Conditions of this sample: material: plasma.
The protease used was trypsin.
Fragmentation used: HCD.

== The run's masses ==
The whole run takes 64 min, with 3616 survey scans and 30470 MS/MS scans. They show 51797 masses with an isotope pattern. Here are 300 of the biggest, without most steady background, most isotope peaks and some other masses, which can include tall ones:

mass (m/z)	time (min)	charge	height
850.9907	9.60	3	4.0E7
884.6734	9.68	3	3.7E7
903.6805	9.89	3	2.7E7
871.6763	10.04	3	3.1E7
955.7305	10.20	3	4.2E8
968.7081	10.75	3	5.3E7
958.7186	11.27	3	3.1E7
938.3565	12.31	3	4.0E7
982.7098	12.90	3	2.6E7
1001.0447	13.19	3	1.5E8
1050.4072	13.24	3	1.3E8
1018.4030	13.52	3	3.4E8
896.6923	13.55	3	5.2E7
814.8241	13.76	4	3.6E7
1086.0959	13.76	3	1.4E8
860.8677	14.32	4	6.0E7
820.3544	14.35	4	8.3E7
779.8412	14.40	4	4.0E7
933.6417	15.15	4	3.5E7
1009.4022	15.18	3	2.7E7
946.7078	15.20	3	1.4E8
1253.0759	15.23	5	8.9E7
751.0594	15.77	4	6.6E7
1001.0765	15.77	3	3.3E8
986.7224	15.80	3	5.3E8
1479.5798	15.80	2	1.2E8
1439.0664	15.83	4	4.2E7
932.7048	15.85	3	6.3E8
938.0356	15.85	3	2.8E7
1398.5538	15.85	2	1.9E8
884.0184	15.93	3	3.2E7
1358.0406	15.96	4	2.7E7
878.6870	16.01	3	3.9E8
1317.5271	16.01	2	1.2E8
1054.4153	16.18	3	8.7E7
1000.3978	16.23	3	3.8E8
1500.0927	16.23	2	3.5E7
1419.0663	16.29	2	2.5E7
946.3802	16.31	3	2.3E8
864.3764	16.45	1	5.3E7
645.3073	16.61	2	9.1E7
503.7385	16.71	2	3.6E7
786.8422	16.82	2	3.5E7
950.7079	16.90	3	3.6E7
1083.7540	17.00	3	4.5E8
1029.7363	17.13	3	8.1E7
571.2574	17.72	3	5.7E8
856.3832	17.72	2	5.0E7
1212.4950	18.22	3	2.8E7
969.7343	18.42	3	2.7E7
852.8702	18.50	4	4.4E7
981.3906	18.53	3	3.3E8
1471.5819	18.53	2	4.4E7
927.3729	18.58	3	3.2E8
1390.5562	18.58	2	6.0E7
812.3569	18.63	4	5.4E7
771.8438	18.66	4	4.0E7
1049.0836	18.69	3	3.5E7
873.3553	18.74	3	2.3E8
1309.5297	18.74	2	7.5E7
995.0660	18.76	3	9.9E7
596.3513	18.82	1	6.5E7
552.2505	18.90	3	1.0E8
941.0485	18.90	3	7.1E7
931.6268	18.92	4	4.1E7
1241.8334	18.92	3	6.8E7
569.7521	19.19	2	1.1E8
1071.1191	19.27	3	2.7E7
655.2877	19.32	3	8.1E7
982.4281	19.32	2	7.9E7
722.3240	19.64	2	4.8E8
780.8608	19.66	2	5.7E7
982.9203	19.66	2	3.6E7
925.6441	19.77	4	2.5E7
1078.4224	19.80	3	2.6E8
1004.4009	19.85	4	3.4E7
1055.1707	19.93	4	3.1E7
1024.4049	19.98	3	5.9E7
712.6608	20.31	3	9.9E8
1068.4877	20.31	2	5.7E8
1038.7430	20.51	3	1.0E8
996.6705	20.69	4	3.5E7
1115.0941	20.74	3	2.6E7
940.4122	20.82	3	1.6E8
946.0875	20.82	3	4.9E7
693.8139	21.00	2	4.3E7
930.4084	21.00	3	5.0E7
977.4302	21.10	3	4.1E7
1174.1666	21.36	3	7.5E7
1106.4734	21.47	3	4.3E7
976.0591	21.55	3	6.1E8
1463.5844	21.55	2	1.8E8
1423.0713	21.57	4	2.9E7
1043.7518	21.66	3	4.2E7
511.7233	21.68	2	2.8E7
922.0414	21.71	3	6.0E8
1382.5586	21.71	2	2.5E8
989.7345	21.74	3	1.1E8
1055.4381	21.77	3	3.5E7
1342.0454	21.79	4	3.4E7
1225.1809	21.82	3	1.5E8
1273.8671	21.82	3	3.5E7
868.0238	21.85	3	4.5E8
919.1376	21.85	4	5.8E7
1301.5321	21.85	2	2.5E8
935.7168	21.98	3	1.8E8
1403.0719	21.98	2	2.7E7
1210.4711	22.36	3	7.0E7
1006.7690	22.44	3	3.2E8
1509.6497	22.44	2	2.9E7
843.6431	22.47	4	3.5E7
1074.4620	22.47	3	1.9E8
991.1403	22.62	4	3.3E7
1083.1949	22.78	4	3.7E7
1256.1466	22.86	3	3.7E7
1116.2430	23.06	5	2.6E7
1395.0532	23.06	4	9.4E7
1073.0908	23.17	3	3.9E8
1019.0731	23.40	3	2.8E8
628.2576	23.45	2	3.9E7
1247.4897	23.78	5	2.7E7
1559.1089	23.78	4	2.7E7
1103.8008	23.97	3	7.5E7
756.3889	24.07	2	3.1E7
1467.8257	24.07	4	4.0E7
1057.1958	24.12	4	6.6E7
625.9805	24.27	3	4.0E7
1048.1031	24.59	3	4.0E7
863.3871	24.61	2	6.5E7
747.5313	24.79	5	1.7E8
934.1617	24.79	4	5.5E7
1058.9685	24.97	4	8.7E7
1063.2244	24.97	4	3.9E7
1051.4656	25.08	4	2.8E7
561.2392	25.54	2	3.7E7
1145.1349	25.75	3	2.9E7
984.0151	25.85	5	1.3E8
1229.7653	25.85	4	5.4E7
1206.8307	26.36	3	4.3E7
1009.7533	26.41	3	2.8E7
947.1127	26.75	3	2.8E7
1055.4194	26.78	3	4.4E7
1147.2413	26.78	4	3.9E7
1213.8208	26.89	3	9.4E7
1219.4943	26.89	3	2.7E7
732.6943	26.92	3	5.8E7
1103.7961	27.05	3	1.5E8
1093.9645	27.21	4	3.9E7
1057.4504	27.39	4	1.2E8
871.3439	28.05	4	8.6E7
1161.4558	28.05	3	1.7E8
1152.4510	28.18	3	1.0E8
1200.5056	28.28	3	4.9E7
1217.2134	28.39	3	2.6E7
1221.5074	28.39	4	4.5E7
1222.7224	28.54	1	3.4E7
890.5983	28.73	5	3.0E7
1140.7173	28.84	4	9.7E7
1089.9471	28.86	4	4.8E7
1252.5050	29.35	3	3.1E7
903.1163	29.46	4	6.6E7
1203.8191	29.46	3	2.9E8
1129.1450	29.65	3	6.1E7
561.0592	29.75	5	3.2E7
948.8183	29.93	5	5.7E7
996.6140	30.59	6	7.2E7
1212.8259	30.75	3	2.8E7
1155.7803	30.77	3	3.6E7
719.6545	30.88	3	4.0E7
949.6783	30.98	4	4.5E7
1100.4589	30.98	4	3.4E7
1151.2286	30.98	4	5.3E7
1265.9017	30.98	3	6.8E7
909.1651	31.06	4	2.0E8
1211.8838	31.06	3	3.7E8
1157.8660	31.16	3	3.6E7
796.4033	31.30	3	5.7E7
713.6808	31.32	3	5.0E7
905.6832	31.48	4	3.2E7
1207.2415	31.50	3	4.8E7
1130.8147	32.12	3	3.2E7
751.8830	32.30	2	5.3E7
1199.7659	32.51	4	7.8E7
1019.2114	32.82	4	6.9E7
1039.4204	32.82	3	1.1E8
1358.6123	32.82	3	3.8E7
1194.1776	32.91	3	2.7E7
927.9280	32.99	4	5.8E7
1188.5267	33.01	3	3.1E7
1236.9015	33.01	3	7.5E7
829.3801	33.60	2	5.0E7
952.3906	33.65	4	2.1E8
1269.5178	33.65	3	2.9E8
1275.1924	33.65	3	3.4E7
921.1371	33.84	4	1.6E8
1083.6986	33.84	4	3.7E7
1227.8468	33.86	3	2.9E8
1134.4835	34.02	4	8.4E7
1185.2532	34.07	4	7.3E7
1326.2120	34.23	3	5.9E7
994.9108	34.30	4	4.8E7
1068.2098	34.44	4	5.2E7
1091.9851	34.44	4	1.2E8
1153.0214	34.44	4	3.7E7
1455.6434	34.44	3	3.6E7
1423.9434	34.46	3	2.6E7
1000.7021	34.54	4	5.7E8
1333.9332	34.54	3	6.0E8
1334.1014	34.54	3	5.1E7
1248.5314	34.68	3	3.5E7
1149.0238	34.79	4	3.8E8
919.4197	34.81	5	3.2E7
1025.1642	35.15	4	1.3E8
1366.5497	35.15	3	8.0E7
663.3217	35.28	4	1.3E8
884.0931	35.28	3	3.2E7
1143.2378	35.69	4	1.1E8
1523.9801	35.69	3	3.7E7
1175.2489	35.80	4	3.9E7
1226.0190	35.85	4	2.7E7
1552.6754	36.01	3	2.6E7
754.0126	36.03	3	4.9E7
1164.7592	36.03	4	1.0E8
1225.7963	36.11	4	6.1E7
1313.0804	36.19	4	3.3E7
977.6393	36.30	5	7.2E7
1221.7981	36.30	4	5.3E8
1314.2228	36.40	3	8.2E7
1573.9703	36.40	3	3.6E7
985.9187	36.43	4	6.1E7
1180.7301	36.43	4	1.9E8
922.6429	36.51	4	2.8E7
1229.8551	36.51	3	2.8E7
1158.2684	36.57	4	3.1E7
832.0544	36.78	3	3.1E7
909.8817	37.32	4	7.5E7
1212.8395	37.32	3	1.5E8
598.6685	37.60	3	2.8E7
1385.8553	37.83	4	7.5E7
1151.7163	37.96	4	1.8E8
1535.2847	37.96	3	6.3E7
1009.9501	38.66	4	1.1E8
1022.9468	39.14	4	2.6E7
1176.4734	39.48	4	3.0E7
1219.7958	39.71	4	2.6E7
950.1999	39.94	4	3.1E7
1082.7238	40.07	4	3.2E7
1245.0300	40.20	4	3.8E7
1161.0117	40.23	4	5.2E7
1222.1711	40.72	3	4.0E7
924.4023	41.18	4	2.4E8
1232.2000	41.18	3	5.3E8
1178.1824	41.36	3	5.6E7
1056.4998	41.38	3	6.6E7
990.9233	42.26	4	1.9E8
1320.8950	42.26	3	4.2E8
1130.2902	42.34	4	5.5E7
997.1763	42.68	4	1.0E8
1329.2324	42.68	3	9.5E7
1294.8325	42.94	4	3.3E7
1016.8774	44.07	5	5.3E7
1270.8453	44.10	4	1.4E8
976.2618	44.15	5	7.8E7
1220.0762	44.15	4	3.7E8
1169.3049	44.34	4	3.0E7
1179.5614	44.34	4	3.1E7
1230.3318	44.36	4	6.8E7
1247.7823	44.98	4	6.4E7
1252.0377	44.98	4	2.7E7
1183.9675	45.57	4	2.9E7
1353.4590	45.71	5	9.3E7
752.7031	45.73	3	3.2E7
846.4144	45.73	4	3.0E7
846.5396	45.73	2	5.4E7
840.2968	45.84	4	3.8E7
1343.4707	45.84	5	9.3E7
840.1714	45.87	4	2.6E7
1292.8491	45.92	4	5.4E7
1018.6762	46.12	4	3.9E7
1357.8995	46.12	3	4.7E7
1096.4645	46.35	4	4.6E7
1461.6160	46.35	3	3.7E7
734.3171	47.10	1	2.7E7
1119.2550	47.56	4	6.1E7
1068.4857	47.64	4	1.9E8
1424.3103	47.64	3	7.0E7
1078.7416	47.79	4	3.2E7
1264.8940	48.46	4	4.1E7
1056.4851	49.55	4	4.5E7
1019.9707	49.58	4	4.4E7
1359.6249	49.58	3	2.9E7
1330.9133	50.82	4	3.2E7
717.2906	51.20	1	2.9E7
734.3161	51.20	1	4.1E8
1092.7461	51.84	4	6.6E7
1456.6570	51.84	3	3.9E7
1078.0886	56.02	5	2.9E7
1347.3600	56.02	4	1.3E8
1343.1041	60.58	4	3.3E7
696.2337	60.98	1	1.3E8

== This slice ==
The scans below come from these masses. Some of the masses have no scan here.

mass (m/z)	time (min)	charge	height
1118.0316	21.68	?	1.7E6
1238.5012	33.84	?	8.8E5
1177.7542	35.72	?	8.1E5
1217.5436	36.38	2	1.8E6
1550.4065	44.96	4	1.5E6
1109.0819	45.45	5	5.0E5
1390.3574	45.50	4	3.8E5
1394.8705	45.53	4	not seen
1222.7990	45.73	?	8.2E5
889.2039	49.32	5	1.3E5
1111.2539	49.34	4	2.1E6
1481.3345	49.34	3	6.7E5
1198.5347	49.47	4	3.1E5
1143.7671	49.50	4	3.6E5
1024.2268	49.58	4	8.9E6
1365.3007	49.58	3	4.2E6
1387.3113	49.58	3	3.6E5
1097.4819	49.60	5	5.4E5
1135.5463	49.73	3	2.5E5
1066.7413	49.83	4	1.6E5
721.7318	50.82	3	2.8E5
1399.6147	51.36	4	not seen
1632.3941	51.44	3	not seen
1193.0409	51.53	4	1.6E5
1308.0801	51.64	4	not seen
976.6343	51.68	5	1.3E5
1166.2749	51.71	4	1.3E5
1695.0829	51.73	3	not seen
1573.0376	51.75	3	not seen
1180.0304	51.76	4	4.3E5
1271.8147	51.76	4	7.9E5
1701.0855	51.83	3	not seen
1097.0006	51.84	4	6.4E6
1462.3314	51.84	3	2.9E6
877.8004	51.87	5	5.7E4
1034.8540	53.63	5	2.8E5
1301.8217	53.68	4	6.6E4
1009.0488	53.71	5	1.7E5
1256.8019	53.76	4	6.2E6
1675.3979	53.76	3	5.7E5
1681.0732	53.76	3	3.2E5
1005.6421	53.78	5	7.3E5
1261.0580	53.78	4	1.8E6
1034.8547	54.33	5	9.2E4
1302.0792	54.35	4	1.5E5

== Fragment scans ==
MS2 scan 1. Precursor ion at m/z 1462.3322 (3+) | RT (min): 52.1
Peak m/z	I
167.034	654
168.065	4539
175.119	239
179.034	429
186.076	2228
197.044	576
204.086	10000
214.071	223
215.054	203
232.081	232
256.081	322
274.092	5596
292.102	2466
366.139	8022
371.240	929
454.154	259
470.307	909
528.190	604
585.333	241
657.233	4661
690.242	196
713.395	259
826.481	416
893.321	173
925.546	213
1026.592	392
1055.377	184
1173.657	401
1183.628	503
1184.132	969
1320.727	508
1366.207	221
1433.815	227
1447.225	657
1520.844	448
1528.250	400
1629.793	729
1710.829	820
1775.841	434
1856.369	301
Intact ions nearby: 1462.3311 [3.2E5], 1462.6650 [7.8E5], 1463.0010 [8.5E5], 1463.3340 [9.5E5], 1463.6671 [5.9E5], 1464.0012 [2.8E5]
Match: VSNQTLSLFFTVLQDVPVR, glycosylated (about 2222 Da of glycan, composition uncertain)
Assignment confidence: 0.90
Identified fragments: oxonium HexNAc-2H2O = 168.065; y1 = 175.119; oxonium HexNAc-H2O = 186.076; oxonium HexNAc = 204.086; oxonium NeuAc-H2O = 274.092; oxonium NeuAc = 292.102; oxonium HexHexNAc = 366.139; y3 = 371.240; y4 = 470.307; oxonium Hex2HexNAc = 528.190; y5 = 585.333; oxonium HexHexNAcNeuAc = 657.233; y6 = 713.395; y7 = 826.481; y8 = 925.546; y9 = 1026.592; y10 = 1173.657; Y1^2 = 1183.628; Y1^2 13C = 1184.132; y11 = 1320.727; Y3^2 = 1366.207; y12 = 1433.815; Y4^2 = 1447.225; y13 = 1520.844; Y5^2 = 1528.250

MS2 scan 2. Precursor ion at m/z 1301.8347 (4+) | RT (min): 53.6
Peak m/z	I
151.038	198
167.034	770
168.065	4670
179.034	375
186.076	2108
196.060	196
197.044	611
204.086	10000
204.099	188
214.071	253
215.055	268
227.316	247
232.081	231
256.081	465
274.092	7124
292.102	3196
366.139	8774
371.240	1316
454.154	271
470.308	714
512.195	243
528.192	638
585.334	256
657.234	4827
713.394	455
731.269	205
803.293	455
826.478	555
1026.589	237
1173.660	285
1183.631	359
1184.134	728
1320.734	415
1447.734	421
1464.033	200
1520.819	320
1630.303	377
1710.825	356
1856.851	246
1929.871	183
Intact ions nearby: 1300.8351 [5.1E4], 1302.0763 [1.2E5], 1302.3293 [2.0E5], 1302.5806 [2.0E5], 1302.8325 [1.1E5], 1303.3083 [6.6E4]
Match: none found

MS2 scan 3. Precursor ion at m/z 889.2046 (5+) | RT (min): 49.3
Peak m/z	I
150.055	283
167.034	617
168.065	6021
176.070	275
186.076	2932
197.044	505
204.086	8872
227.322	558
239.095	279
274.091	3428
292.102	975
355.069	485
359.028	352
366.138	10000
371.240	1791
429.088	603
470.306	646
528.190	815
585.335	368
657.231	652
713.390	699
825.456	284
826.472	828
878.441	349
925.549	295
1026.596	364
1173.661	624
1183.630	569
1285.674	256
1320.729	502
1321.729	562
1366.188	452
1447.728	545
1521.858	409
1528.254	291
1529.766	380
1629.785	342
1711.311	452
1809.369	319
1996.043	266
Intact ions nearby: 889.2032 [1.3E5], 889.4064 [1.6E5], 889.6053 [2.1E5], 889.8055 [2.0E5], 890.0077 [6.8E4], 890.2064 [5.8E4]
Match: VSN[Glycan:HexNAc5Hex6NeuAc1]QTLSLFFTVLQDVPVR
Assignment confidence: 0.90
Identified fragments: oxonium HexNAc-2H2O = 168.065; oxonium HexNAc-H2O = 186.076; oxonium HexNAc = 204.086; oxonium NeuAc-H2O = 274.091; oxonium NeuAc = 292.102; oxonium HexHexNAc = 366.138; y3 = 371.240; y4 = 470.306; oxonium Hex2HexNAc = 528.190; y5 = 585.335; oxonium HexHexNAcNeuAc = 657.231; y6 = 713.390; b8-18 = 825.456; y7 = 826.472; y8 = 925.549; y9 = 1026.596; y10 = 1173.661; Y1^2 = 1183.630; y11 = 1320.729; y11 13C = 1321.729; Y3^2 = 1366.188; Y5^2 = 1528.254

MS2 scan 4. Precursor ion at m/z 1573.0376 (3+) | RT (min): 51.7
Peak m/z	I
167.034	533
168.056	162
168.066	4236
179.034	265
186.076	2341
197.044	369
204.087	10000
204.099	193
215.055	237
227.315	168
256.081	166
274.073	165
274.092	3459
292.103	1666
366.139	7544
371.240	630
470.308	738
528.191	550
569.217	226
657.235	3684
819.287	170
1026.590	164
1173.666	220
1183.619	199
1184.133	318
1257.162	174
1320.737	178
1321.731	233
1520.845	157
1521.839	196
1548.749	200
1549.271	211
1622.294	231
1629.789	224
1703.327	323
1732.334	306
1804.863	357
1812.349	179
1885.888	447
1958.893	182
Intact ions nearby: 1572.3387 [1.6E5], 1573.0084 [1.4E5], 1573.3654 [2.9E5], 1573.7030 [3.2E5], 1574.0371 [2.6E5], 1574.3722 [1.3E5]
Match: not identified

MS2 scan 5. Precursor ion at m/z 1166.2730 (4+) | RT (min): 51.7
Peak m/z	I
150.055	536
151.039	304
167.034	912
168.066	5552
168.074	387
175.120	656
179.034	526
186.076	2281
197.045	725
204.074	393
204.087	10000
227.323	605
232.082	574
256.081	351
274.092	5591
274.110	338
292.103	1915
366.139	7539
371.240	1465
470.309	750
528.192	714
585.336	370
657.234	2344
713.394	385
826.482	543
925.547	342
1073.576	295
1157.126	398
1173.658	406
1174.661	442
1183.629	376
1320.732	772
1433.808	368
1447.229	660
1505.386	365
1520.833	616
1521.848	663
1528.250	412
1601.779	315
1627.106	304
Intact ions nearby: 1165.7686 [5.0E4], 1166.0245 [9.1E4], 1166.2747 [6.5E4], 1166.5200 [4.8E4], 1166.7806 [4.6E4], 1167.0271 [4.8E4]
Match: VSNQTLSLFFTVLQDVPVR plus an N-glycan near 2499 Da; its composition is open
Assignment confidence: 0.90
Identified fragments: oxonium HexNAc-2H2O = 168.066; y1 = 175.120; oxonium HexNAc-H2O = 186.076; oxonium HexNAc = 204.087; oxonium HexHexNAc = 366.139; y3 = 371.240; y4 = 470.309; oxonium Hex2HexNAc = 528.192; y5 = 585.336; y6 = 713.394; y7 = 826.482; y8 = 925.547; y10 = 1173.658; y10 13C = 1174.661; Y1^2 = 1183.629; y11 = 1320.732; y12 = 1433.808; Y4^2 = 1447.229; Y5^2 = 1528.250

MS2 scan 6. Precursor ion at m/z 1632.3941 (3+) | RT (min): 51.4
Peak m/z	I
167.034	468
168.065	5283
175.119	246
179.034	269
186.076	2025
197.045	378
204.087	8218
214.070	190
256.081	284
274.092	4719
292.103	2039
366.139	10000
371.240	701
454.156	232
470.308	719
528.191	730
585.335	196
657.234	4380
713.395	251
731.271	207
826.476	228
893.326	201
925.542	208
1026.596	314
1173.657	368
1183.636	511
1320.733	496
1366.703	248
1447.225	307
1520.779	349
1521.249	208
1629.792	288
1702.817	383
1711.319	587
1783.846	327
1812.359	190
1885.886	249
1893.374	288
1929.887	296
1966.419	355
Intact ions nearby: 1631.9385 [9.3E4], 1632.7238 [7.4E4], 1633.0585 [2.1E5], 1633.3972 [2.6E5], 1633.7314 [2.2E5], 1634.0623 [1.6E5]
Match: VSNQTLSLFFTVLQDVPVR, glycosylated (about 2732 Da of glycan, composition uncertain)
Assignment confidence: 0.90
Identified fragments: oxonium HexNAc-2H2O = 168.065; y1 = 175.119; oxonium HexNAc-H2O = 186.076; oxonium HexNAc = 204.087; oxonium NeuAc-H2O = 274.092; oxonium NeuAc = 292.103; oxonium HexHexNAc = 366.139; y3 = 371.240; y4 = 470.308; oxonium Hex2HexNAc = 528.191; y5 = 585.335; oxonium HexHexNAcNeuAc = 657.234; y6 = 713.395; y7 = 826.476; y8 = 925.542; y9 = 1026.596; y10 = 1173.657; Y1^2 = 1183.636; y11 = 1320.733; Y4^2 = 1447.225

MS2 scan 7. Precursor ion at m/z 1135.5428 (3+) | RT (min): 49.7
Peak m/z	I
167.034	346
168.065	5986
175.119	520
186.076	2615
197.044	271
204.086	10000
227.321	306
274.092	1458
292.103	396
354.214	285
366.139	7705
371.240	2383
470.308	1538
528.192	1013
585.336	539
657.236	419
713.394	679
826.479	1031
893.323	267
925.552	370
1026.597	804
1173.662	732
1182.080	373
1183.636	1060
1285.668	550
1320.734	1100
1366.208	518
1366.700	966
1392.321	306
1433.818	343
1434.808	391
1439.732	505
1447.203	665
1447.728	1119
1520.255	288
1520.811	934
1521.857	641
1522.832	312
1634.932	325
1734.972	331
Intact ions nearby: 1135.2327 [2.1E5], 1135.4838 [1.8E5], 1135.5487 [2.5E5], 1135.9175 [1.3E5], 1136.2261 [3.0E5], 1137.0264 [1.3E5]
Match: VSNQTLSLFFTVLQDVPVR carrying about 1241 Da of N-glycan of unsettled composition
Assignment confidence: 0.90
Identified fragments: oxonium HexNAc-2H2O = 168.065; y1 = 175.119; oxonium HexNAc-H2O = 186.076; oxonium HexNAc = 204.086; y3-17 = 354.214; oxonium HexHexNAc = 366.139; y3 = 371.240; y4 = 470.308; oxonium Hex2HexNAc = 528.192; y5 = 585.336; y6 = 713.394; y7 = 826.479; y8 = 925.552; y9 = 1026.597; y10 = 1173.662; Y1^2 = 1183.636; y11 = 1320.734; Y3^2 = 1366.208; Y3^2 13C = 1366.700; y12 = 1433.818; y15 = 1734.972

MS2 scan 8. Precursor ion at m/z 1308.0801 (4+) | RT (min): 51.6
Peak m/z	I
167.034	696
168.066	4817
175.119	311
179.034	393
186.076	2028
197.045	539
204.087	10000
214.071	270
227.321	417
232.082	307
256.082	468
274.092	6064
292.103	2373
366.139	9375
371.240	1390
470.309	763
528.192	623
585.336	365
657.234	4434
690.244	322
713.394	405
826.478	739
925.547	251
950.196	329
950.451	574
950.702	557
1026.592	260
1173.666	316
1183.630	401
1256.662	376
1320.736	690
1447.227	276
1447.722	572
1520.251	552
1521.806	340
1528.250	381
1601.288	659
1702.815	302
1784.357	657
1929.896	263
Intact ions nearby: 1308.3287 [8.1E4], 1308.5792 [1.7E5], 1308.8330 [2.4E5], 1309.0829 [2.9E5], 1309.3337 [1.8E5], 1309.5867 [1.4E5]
Match: VSNQTLSLFFTVLQDVPVR with an N-glycan of about 3065 Da, composition not settled, taking the precursor as the M+1 isotope peak
Assignment confidence: 0.90
Identified fragments: oxonium HexNAc-2H2O = 168.066; y1 = 175.119; oxonium HexNAc-H2O = 186.076; oxonium HexNAc = 204.087; oxonium NeuAc-H2O = 274.092; oxonium NeuAc = 292.103; oxonium HexHexNAc = 366.139; y3 = 371.240; y4 = 470.309; oxonium Hex2HexNAc = 528.192; y5 = 585.336; oxonium HexHexNAcNeuAc = 657.234; y6 = 713.394; y7 = 826.478; y8 = 925.547; y9 = 1026.592; y10 = 1173.666; Y1^2 = 1183.630; Y1+Fuc^2 = 1256.662; y11 = 1320.736; Y4^2 = 1447.227; Y4^2 13C = 1447.722; Y5^2 = 1528.250

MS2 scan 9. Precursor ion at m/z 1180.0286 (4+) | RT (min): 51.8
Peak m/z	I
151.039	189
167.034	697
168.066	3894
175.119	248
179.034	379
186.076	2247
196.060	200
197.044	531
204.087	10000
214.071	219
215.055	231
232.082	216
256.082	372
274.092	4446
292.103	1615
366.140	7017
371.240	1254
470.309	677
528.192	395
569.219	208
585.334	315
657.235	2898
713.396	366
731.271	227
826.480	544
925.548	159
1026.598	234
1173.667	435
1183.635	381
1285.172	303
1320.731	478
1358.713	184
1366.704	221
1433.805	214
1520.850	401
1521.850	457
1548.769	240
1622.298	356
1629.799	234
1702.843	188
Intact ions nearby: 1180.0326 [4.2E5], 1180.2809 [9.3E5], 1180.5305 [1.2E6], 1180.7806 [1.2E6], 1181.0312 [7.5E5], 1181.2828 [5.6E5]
Match: VSN[Glycan:HexNAc5Hex5Fuc1NeuAc2]QTLSLFFTVLQDVPVR
Assignment confidence: 0.90
Identified fragments: oxonium HexNAc-2H2O = 168.066; y1 = 175.119; oxonium HexNAc-H2O = 186.076; oxonium HexNAc = 204.087; oxonium NeuAc-H2O = 274.092; oxonium NeuAc = 292.103; oxonium HexHexNAc = 366.140; y3 = 371.240; y4 = 470.309; oxonium Hex2HexNAc = 528.192; y5 = 585.334; oxonium HexHexNAcNeuAc = 657.235; y6 = 713.396; y7 = 826.480; y8 = 925.548; y9 = 1026.598; y10 = 1173.667; Y1^2 = 1183.635; Y2^2 = 1285.172; y11 = 1320.731; y12 = 1433.805; y13 = 1520.850; y13 13C = 1521.850

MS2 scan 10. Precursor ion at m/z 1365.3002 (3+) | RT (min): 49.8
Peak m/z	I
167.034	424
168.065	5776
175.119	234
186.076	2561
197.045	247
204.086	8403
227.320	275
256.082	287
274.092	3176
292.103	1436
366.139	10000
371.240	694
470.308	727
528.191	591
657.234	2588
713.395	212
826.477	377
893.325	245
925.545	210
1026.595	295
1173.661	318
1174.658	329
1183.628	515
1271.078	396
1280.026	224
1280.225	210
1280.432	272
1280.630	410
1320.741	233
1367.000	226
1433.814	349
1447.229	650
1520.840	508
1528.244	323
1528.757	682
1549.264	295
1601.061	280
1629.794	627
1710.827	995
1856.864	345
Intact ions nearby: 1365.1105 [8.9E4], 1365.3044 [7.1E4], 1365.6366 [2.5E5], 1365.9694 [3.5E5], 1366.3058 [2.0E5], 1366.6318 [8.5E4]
Match: VSNQTLSLFFTVLQDVPVR with an N-glycan of about 1931 Da, composition not settled
Assignment confidence: 0.90
Identified fragments: oxonium HexNAc-2H2O = 168.065; y1 = 175.119; oxonium HexNAc-H2O = 186.076; oxonium HexNAc = 204.086; oxonium HexHexNAc = 366.139; y3 = 371.240; y4 = 470.308; oxonium Hex2HexNAc = 528.191; y6 = 713.395; y7 = 826.477; y8 = 925.545; y9 = 1026.595; y10 = 1173.661; y10 13C = 1174.658; Y1^2 = 1183.628; y11 = 1320.741; y12 = 1433.814; Y4^2 = 1447.229; y13 = 1520.840; Y5^2 = 1528.244; Y5^2 13C = 1528.757

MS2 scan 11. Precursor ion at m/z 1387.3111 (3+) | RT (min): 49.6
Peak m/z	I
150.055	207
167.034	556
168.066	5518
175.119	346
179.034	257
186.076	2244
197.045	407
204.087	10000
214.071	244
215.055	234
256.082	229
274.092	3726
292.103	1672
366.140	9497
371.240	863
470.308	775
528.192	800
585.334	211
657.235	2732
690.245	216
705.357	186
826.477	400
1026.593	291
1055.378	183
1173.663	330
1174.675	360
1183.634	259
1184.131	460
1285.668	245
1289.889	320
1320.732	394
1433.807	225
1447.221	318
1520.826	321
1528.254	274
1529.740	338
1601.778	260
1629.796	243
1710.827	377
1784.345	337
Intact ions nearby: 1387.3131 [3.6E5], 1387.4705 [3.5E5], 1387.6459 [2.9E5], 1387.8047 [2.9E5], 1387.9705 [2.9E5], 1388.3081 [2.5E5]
Match: VSNQTLSLFFTVLQDVPVR carrying about 1997 Da of N-glycan of unsettled composition
Assignment confidence: 0.90
Identified fragments: oxonium HexNAc-2H2O = 168.066; y1 = 175.119; oxonium HexNAc-H2O = 186.076; oxonium HexNAc = 204.087; oxonium HexHexNAc = 366.140; y3 = 371.240; y4 = 470.308; oxonium Hex2HexNAc = 528.192; y5 = 585.334; y7 = 826.477; y9 = 1026.593; y10 = 1173.663; y10 13C = 1174.675; Y1^2 = 1183.634; Y1^2 13C = 1184.131; y11 = 1320.732; y12 = 1433.807; Y4^2 = 1447.221; Y5^2 = 1528.254

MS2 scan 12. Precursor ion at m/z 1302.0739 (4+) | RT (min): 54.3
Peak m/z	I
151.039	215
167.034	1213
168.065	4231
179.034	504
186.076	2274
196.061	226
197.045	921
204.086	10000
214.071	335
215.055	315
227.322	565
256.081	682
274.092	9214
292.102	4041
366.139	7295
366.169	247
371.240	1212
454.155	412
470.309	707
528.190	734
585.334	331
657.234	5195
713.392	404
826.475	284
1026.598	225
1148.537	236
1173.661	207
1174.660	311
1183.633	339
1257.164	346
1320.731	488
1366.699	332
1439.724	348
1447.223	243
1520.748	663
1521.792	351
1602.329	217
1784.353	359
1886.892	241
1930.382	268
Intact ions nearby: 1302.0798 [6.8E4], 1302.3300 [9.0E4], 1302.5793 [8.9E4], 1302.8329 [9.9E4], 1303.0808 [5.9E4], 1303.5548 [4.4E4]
Match: VSNQTLSLFFTVLQDVPVR carrying about 3042 Da of N-glycan of unsettled composition
Assignment confidence: 0.90
Identified fragments: oxonium HexNAc-2H2O = 168.065; oxonium HexNAc-H2O = 186.076; oxonium HexNAc = 204.086; oxonium HexHexNAc = 366.139; y3 = 371.240; y4 = 470.309; oxonium Hex2HexNAc = 528.190; y5 = 585.334; y6 = 713.392; y7 = 826.475; y9 = 1026.598; y10 = 1173.661; Y1^2 = 1183.633; y11 = 1320.731; Y4^2 = 1447.223

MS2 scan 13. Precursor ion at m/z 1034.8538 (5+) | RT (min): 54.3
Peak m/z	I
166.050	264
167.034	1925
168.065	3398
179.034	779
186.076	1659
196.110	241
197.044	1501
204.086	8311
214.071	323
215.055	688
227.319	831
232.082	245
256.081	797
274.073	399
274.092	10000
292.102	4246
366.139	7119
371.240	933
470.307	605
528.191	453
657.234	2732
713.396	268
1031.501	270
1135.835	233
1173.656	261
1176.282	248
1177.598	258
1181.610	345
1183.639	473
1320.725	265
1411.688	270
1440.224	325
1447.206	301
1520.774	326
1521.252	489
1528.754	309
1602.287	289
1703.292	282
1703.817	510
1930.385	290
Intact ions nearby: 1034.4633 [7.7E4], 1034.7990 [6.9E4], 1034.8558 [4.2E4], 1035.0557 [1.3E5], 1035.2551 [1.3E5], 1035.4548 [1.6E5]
Match: unassigned

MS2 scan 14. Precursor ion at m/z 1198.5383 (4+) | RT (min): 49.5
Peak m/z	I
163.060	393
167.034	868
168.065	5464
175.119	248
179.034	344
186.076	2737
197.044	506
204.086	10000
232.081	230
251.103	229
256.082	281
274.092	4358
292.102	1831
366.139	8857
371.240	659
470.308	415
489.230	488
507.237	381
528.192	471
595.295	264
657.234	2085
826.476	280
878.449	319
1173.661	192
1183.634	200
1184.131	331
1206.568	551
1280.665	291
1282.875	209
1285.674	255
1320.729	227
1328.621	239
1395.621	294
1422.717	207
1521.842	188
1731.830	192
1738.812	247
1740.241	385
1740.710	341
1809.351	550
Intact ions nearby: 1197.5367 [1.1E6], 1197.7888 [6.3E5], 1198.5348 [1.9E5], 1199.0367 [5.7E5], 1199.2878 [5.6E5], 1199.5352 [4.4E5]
Match: no reliable match

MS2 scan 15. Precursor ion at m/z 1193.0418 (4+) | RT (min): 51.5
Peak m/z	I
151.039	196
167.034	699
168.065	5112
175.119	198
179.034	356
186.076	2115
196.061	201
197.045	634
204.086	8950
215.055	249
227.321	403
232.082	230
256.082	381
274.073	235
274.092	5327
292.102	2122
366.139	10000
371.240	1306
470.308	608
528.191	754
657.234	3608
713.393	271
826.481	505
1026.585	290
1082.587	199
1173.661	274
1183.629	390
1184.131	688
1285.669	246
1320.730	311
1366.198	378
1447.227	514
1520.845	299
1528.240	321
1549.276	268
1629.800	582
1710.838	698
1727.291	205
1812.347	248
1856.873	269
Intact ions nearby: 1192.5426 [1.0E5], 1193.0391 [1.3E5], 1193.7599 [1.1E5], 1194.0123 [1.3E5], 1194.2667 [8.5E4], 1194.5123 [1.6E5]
Match: VSNQTLSLFFTVLQDVPVR, glycosylated (about 2604 Da of glycan, composition uncertain), taking the precursor as the M+2 isotope peak
Assignment confidence: 0.90
Identified fragments: oxonium HexNAc-2H2O = 168.065; y1 = 175.119; oxonium HexNAc-H2O = 186.076; oxonium HexNAc = 204.086; oxonium HexHexNAc = 366.139; y3 = 371.240; y4 = 470.308; oxonium Hex2HexNAc = 528.191; y6 = 713.393; y7 = 826.481; y9 = 1026.585; y10 = 1173.661; Y1^2 = 1183.629; Y1^2 13C = 1184.131; y11 = 1320.730; Y3^2 = 1366.198; Y4^2 = 1447.227; y13 = 1520.845; Y5^2 = 1528.240

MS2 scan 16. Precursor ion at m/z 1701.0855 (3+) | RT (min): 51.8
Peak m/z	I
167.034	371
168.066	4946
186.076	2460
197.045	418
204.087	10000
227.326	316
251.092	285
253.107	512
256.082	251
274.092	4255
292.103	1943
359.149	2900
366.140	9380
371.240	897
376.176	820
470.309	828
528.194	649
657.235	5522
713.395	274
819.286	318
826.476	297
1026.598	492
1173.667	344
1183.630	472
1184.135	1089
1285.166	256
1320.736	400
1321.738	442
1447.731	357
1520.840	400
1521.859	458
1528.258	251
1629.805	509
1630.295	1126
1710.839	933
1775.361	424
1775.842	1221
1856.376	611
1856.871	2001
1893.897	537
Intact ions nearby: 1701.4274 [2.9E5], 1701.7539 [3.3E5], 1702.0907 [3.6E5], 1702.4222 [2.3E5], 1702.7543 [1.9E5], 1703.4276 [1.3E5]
Match: VSNQTLSLFFTVLQDVPVR with an N-glycan of about 2936 Da, composition not settled, taking the precursor as the M+2 isotope peak
Assignment confidence: 0.90
Identified fragments: oxonium HexNAc-2H2O = 168.066; oxonium HexNAc-H2O = 186.076; oxonium HexNAc = 204.087; oxonium NeuAc-H2O = 274.092; oxonium NeuAc = 292.103; oxonium HexHexNAc = 366.140; y3 = 371.240; y4 = 470.309; oxonium Hex2HexNAc = 528.194; oxonium HexHexNAcNeuAc = 657.235; y6 = 713.395; y7 = 826.476; y9 = 1026.598; y10 = 1173.667; Y1^2 = 1183.630; Y1^2 13C = 1184.135; Y2^2 = 1285.166; y11 = 1320.736; y11 13C = 1321.738; y13 = 1520.840; Y5^2 = 1528.258

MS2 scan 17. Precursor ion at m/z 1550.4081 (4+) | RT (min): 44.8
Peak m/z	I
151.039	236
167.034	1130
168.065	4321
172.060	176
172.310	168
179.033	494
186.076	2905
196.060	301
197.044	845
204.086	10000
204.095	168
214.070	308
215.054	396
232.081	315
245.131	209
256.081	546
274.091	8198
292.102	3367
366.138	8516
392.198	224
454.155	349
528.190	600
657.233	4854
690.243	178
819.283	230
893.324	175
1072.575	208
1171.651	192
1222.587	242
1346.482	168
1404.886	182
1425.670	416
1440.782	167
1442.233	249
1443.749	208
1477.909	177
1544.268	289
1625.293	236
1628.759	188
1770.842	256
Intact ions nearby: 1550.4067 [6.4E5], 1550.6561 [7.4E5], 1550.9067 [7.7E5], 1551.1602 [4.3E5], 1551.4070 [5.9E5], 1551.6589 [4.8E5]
Match: unknown

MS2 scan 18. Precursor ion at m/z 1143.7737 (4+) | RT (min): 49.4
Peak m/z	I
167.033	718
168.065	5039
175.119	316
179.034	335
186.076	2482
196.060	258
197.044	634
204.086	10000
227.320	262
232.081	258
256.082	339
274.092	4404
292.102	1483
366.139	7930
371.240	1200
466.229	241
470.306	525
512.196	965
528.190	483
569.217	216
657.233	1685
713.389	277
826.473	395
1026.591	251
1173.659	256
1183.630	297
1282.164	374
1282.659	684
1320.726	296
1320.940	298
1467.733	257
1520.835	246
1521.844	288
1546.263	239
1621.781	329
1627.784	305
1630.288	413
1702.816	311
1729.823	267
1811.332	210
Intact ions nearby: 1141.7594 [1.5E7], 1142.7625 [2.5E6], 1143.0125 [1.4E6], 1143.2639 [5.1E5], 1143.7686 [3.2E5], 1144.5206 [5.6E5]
Match: none found

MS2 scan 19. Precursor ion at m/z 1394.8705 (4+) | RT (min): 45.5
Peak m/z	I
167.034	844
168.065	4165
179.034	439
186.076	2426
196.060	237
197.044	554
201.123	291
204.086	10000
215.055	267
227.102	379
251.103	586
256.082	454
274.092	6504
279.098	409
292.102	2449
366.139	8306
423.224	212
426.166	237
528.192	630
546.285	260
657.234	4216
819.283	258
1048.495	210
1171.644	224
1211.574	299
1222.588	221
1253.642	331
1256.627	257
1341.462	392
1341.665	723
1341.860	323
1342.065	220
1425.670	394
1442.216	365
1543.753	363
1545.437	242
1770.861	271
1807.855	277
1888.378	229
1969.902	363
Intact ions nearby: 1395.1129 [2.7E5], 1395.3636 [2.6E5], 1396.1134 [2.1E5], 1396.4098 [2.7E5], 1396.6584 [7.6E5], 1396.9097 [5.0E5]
Match: not identified

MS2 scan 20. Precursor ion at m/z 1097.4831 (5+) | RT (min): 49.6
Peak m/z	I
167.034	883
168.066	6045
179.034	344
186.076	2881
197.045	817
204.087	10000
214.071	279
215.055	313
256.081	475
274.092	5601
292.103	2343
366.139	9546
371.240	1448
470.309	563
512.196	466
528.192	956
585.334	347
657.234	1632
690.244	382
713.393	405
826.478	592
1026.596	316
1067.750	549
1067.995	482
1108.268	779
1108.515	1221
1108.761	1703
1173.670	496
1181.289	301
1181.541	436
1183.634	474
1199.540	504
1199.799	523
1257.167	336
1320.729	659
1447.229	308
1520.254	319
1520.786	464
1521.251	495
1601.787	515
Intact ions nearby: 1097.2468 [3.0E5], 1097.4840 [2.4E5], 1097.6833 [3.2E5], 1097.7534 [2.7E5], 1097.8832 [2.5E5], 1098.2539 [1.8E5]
Match: VSNQTLSLFFTVLQDVPVR, glycosylated (about 3318 Da of glycan, composition uncertain), taking the precursor as the M+2 isotope peak
Assignment confidence: 0.90
Identified fragments: oxonium HexNAc-2H2O = 168.066; oxonium HexNAc-H2O = 186.076; oxonium HexNAc = 204.087; oxonium HexHexNAc = 366.139; y3 = 371.240; y4 = 470.309; oxonium HexHexNAcFuc = 512.196; oxonium Hex2HexNAc = 528.192; y5 = 585.334; y6 = 713.393; y7 = 826.478; y9 = 1026.596; y10 = 1173.670; Y1^2 = 1183.634; y11 = 1320.729; Y4^2 = 1447.229

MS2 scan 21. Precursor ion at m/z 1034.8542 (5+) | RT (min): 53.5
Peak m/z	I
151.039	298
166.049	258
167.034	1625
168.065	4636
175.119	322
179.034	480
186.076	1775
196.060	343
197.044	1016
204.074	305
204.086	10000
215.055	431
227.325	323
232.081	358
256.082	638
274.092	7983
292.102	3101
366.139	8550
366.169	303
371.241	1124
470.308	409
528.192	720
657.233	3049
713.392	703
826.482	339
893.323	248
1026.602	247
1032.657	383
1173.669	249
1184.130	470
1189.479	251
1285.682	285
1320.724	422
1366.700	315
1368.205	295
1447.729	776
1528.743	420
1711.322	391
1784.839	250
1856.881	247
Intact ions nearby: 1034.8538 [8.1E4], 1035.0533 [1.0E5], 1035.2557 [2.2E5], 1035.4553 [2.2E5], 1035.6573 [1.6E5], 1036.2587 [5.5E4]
Match: unknown

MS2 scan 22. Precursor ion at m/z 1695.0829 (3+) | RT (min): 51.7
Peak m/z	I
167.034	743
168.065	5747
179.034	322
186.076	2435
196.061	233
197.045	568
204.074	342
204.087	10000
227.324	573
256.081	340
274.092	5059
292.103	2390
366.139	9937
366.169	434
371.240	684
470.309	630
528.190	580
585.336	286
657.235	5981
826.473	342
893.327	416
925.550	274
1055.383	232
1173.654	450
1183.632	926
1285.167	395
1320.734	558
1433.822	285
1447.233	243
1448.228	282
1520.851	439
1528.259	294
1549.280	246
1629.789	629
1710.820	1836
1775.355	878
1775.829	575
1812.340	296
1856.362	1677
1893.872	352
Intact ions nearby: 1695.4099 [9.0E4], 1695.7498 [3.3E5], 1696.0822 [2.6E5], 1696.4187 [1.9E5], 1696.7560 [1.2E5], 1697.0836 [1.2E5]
Match: VSNQTLSLFFTVLQDVPVR carrying about 2920 Da of N-glycan of unsettled composition
Assignment confidence: 0.90
Identified fragments: oxonium HexNAc-2H2O = 168.065; oxonium HexNAc-H2O = 186.076; oxonium HexNAc = 204.087; oxonium NeuAc-H2O = 274.092; oxonium NeuAc = 292.103; oxonium HexHexNAc = 366.139; y3 = 371.240; y4 = 470.309; oxonium Hex2HexNAc = 528.190; y5 = 585.336; oxonium HexHexNAcNeuAc = 657.235; y7 = 826.473; y8 = 925.550; y10 = 1173.654; Y1^2 = 1183.632; Y2^2 = 1285.167; y11 = 1320.734; y12 = 1433.822; Y4^2 = 1447.233; y13 = 1520.851; Y5^2 = 1528.259

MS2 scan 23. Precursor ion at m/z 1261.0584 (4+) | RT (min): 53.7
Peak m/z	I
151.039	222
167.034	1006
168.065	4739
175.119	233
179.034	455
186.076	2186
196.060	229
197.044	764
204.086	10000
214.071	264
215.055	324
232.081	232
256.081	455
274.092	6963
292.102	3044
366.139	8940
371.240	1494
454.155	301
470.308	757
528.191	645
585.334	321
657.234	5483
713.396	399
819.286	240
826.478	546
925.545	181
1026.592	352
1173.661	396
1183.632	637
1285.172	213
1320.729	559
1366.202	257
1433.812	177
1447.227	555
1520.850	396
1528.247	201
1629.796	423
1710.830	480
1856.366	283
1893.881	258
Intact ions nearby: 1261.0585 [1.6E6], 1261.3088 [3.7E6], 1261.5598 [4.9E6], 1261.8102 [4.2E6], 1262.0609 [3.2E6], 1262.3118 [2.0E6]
Match: VSNQTLSLFFTVLQDVPVR, glycosylated (about 2878 Da of glycan, composition uncertain)
Assignment confidence: 0.90
Identified fragments: oxonium HexNAc-2H2O = 168.065; y1 = 175.119; oxonium HexNAc-H2O = 186.076; oxonium HexNAc = 204.086; oxonium NeuAc-H2O = 274.092; oxonium NeuAc = 292.102; oxonium HexHexNAc = 366.139; y3 = 371.240; y4 = 470.308; oxonium Hex2HexNAc = 528.191; y5 = 585.334; oxonium HexHexNAcNeuAc = 657.234; y6 = 713.396; y7 = 826.478; y8 = 925.545; y9 = 1026.592; y10 = 1173.661; Y1^2 = 1183.632; Y2^2 = 1285.172; y11 = 1320.729; Y3^2 = 1366.202; y12 = 1433.812; Y4^2 = 1447.227; y13 = 1520.850; Y5^2 = 1528.247

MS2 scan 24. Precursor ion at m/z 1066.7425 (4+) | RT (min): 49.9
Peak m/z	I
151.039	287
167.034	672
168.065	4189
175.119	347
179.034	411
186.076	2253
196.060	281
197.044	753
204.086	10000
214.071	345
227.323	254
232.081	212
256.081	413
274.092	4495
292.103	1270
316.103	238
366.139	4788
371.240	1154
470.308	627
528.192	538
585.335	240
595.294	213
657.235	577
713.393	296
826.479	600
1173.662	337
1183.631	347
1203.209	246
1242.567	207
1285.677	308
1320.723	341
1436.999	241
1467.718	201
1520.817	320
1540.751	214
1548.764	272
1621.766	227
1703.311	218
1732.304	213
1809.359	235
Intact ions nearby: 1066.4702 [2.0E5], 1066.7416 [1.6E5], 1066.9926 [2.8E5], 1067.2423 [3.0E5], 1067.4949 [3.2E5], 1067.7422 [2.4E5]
Match: unidentified

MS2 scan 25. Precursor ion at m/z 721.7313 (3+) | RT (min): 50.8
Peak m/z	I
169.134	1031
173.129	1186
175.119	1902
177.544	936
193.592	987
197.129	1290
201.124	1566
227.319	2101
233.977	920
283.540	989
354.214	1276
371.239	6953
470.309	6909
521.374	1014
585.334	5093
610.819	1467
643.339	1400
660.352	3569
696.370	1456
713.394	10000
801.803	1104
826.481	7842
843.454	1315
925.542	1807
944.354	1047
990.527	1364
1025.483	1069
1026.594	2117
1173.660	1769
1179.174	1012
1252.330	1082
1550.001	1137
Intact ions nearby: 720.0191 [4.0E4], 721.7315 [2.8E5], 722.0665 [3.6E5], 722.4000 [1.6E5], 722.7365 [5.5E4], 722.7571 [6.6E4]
Match: VSNQTLSLFFTVLQDVPVR
Assignment confidence: 0.99
Identified fragments: int VP-28 = 169.134; int LS-28 = 173.129; y1 = 175.119; int VP = 197.129; int LS = 201.124; y3-17 = 354.214; y3 = 371.239; y4 = 470.309; y5 = 585.334; b6 = 643.339; y6-17 = 696.370; y6 = 713.394; y7 = 826.481; b8 = 843.454; y8 = 925.542; b9 = 990.527; y9 = 1026.594; y10 = 1173.660

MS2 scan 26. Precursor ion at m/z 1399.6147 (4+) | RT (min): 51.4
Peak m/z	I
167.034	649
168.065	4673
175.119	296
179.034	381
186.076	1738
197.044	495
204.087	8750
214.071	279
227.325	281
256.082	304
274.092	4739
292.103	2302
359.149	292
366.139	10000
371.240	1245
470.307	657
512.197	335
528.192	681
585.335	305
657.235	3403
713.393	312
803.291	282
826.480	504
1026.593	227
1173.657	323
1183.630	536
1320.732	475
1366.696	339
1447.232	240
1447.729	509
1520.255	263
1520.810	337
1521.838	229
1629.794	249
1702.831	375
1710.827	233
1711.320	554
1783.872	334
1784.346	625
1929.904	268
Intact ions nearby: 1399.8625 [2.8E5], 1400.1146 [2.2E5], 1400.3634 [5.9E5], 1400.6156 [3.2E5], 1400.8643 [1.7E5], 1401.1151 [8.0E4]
Match: VSNQTLSLFFTVLQDVPVR plus an N-glycan near 3430 Da; its composition is open, taking the precursor as the M+2 isotope peak
Assignment confidence: 0.90
Identified fragments: oxonium HexNAc-2H2O = 168.065; y1 = 175.119; oxonium HexNAc-H2O = 186.076; oxonium HexNAc = 204.087; oxonium NeuAc-H2O = 274.092; oxonium NeuAc = 292.103; oxonium HexHexNAc = 366.139; y3 = 371.240; y4 = 470.307; oxonium HexHexNAcFuc = 512.197; oxonium Hex2HexNAc = 528.192; y5 = 585.335; oxonium HexHexNAcNeuAc = 657.235; y6 = 713.393; y7 = 826.480; y9 = 1026.593; y10 = 1173.657; Y1^2 = 1183.630; y11 = 1320.732; Y4^2 = 1447.232; Y4^2 13C = 1447.729

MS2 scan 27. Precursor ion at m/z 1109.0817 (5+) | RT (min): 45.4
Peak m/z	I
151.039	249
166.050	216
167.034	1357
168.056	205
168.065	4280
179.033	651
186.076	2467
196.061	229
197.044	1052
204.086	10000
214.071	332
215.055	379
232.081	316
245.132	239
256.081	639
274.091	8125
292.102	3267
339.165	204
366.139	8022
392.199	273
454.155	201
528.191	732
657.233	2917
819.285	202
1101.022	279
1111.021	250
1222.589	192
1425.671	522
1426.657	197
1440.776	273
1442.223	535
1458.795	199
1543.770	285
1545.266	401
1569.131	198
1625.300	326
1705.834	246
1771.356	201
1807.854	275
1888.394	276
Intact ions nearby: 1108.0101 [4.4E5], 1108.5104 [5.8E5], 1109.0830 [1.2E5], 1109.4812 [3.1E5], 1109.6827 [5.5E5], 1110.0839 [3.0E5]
Match: no confident match

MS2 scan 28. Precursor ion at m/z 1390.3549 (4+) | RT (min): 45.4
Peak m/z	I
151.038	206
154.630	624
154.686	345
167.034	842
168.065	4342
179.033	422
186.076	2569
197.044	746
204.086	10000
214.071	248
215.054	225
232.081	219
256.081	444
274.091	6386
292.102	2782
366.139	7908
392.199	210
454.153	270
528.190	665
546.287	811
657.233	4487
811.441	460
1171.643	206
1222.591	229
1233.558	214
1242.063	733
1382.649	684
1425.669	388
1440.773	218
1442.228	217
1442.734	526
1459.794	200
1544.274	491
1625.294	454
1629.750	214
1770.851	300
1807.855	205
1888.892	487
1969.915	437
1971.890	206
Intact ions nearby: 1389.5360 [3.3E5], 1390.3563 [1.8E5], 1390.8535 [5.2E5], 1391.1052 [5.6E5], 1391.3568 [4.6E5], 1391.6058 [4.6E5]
Match: unassigned

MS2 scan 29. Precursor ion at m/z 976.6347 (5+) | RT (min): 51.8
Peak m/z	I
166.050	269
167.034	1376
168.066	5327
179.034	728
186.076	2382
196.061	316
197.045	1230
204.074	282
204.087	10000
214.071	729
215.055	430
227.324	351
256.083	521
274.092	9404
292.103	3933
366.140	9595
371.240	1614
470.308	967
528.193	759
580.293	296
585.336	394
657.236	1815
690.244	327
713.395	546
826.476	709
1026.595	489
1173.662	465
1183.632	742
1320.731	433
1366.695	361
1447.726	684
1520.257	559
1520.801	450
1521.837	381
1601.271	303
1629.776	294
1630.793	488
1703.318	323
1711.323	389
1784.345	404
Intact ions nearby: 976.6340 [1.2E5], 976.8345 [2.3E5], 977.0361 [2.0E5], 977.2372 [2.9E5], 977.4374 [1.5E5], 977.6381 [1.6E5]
Match: unassigned

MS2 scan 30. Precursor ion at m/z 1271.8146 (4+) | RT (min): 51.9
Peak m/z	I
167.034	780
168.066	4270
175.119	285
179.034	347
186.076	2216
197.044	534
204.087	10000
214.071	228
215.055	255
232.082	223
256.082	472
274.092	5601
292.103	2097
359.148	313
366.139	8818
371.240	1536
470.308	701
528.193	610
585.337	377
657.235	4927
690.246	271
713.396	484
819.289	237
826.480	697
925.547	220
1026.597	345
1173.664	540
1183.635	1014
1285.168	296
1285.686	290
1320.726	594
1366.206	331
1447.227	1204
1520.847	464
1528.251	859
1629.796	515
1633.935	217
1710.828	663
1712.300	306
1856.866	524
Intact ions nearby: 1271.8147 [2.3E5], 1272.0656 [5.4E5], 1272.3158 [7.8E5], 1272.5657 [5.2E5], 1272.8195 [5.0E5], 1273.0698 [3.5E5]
Match: VSNQTLSLFFTVLQDVPVR plus an N-glycan near 2920 Da; its composition is open, taking the precursor as the M+1 isotope peak
Assignment confidence: 0.90
Identified fragments: oxonium HexNAc-2H2O = 168.066; y1 = 175.119; oxonium HexNAc-H2O = 186.076; oxonium HexNAc = 204.087; oxonium NeuAc-H2O = 274.092; oxonium NeuAc = 292.103; oxonium HexHexNAc = 366.139; y3 = 371.240; y4 = 470.308; oxonium Hex2HexNAc = 528.193; y5 = 585.337; oxonium HexHexNAcNeuAc = 657.235; y6 = 713.396; y7 = 826.480; y8 = 925.547; y9 = 1026.597; y10 = 1173.664; Y1^2 = 1183.635; Y2^2 = 1285.168; y11 = 1320.726; Y3^2 = 1366.206; Y4^2 = 1447.227; y13 = 1520.847; Y5^2 = 1528.251; y14 = 1633.935

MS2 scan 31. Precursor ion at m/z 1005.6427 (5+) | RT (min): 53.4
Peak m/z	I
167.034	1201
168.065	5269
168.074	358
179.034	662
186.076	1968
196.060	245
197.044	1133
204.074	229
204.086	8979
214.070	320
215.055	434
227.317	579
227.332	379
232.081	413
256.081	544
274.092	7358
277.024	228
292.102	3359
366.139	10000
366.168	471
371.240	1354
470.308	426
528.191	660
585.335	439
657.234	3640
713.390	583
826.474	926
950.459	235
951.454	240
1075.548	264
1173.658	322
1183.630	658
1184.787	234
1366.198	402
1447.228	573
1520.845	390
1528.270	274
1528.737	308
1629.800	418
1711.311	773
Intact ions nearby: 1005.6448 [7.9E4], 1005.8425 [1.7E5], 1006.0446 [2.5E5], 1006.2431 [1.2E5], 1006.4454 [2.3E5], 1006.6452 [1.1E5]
Match: VSN[Glycan:HexNAc5Hex6NeuAc3]QTLSLFFTVLQDVPVR
Assignment confidence: 0.90
Identified fragments: oxonium HexNAc-2H2O = 168.065; oxonium HexNAc-H2O = 186.076; oxonium HexNAc = 204.086; oxonium NeuAc-H2O = 274.092; oxonium NeuAc = 292.102; oxonium HexHexNAc = 366.139; y3 = 371.240; y4 = 470.308; oxonium Hex2HexNAc = 528.191; y5 = 585.335; oxonium HexHexNAcNeuAc = 657.234; y6 = 713.390; y7 = 826.474; y10 = 1173.658; Y1^2 = 1183.630; Y3^2 = 1366.198; Y4^2 = 1447.228; y13 = 1520.845

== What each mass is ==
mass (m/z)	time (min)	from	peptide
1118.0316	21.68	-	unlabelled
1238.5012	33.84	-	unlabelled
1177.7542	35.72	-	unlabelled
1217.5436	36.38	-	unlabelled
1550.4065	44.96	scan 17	unlabelled
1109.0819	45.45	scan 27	unlabelled
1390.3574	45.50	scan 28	unlabelled
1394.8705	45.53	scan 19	unlabelled
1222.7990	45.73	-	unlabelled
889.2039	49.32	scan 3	VSN[Glycan:HexNAc5Hex6NeuAc1]QTLSLFFTVLQDVPVR
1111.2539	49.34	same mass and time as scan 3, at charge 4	VSN[Glycan:HexNAc5Hex6NeuAc1]QTLSLFFTVLQDVPVR
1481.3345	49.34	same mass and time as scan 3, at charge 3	VSN[Glycan:HexNAc5Hex6NeuAc1]QTLSLFFTVLQDVPVR
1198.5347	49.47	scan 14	unlabelled
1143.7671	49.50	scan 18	unlabelled
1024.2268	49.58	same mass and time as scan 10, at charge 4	VSNQTLSLFFTVLQDVPVR plus an N-glycan near 1931 Da; its composition is open
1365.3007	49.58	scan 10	VSNQTLSLFFTVLQDVPVR plus an N-glycan near 1931 Da; its composition is open
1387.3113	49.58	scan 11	VSNQTLSLFFTVLQDVPVR, glycosylated (about 1997 Da of glycan, composition uncertain)
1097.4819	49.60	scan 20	VSNQTLSLFFTVLQDVPVR with an N-glycan of about 3318 Da, composition not settled, taking the precursor as the M+2 isotope peak
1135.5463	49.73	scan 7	VSNQTLSLFFTVLQDVPVR with an N-glycan of about 1241 Da, composition not settled
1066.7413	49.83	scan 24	unlabelled
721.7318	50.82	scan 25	VSNQTLSLFFTVLQDVPVR
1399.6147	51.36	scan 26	VSNQTLSLFFTVLQDVPVR with an N-glycan of about 3430 Da, composition not settled, taking the precursor as the M+2 isotope peak
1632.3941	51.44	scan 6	VSNQTLSLFFTVLQDVPVR carrying about 2732 Da of N-glycan of unsettled composition
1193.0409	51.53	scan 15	VSNQTLSLFFTVLQDVPVR, glycosylated (about 2604 Da of glycan, composition uncertain), taking the precursor as the M+2 isotope peak
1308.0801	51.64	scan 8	VSNQTLSLFFTVLQDVPVR, glycosylated (about 3065 Da of glycan, composition uncertain), taking the precursor as the M+1 isotope peak
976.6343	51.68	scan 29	unlabelled
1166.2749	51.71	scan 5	VSNQTLSLFFTVLQDVPVR with an N-glycan of about 2499 Da, composition not settled
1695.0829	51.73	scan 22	VSNQTLSLFFTVLQDVPVR, glycosylated (about 2920 Da of glycan, composition uncertain)
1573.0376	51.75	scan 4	unlabelled
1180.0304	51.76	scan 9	VSN[Glycan:HexNAc5Hex5Fuc1NeuAc2]QTLSLFFTVLQDVPVR
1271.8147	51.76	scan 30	VSNQTLSLFFTVLQDVPVR plus an N-glycan near 2920 Da; its composition is open, taking the precursor as the M+1 isotope peak
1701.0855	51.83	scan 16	VSNQTLSLFFTVLQDVPVR carrying about 2936 Da of N-glycan of unsettled composition, taking the precursor as the M+2 isotope peak
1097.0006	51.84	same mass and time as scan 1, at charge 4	VSNQTLSLFFTVLQDVPVR with an N-glycan of about 2222 Da, composition not settled
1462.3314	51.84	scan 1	VSNQTLSLFFTVLQDVPVR carrying about 2222 Da of N-glycan of unsettled composition
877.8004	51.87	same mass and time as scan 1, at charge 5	VSNQTLSLFFTVLQDVPVR carrying about 2222 Da of N-glycan of unsettled composition
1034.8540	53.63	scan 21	unlabelled
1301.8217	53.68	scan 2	unlabelled
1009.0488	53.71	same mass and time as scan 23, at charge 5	VSNQTLSLFFTVLQDVPVR with an N-glycan of about 2878 Da, composition not settled
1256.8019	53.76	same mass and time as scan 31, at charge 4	VSN[Glycan:HexNAc5Hex6NeuAc3]QTLSLFFTVLQDVPVR
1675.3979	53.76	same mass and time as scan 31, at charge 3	VSN[Glycan:HexNAc5Hex6NeuAc3]QTLSLFFTVLQDVPVR
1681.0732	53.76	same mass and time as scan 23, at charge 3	VSNQTLSLFFTVLQDVPVR, glycosylated (about 2878 Da of glycan, composition uncertain)
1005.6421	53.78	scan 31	VSN[Glycan:HexNAc5Hex6NeuAc3]QTLSLFFTVLQDVPVR
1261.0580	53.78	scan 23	VSNQTLSLFFTVLQDVPVR carrying about 2878 Da of N-glycan of unsettled composition
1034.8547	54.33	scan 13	unlabelled
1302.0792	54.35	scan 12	VSNQTLSLFFTVLQDVPVR carrying about 3042 Da of N-glycan of unsettled composition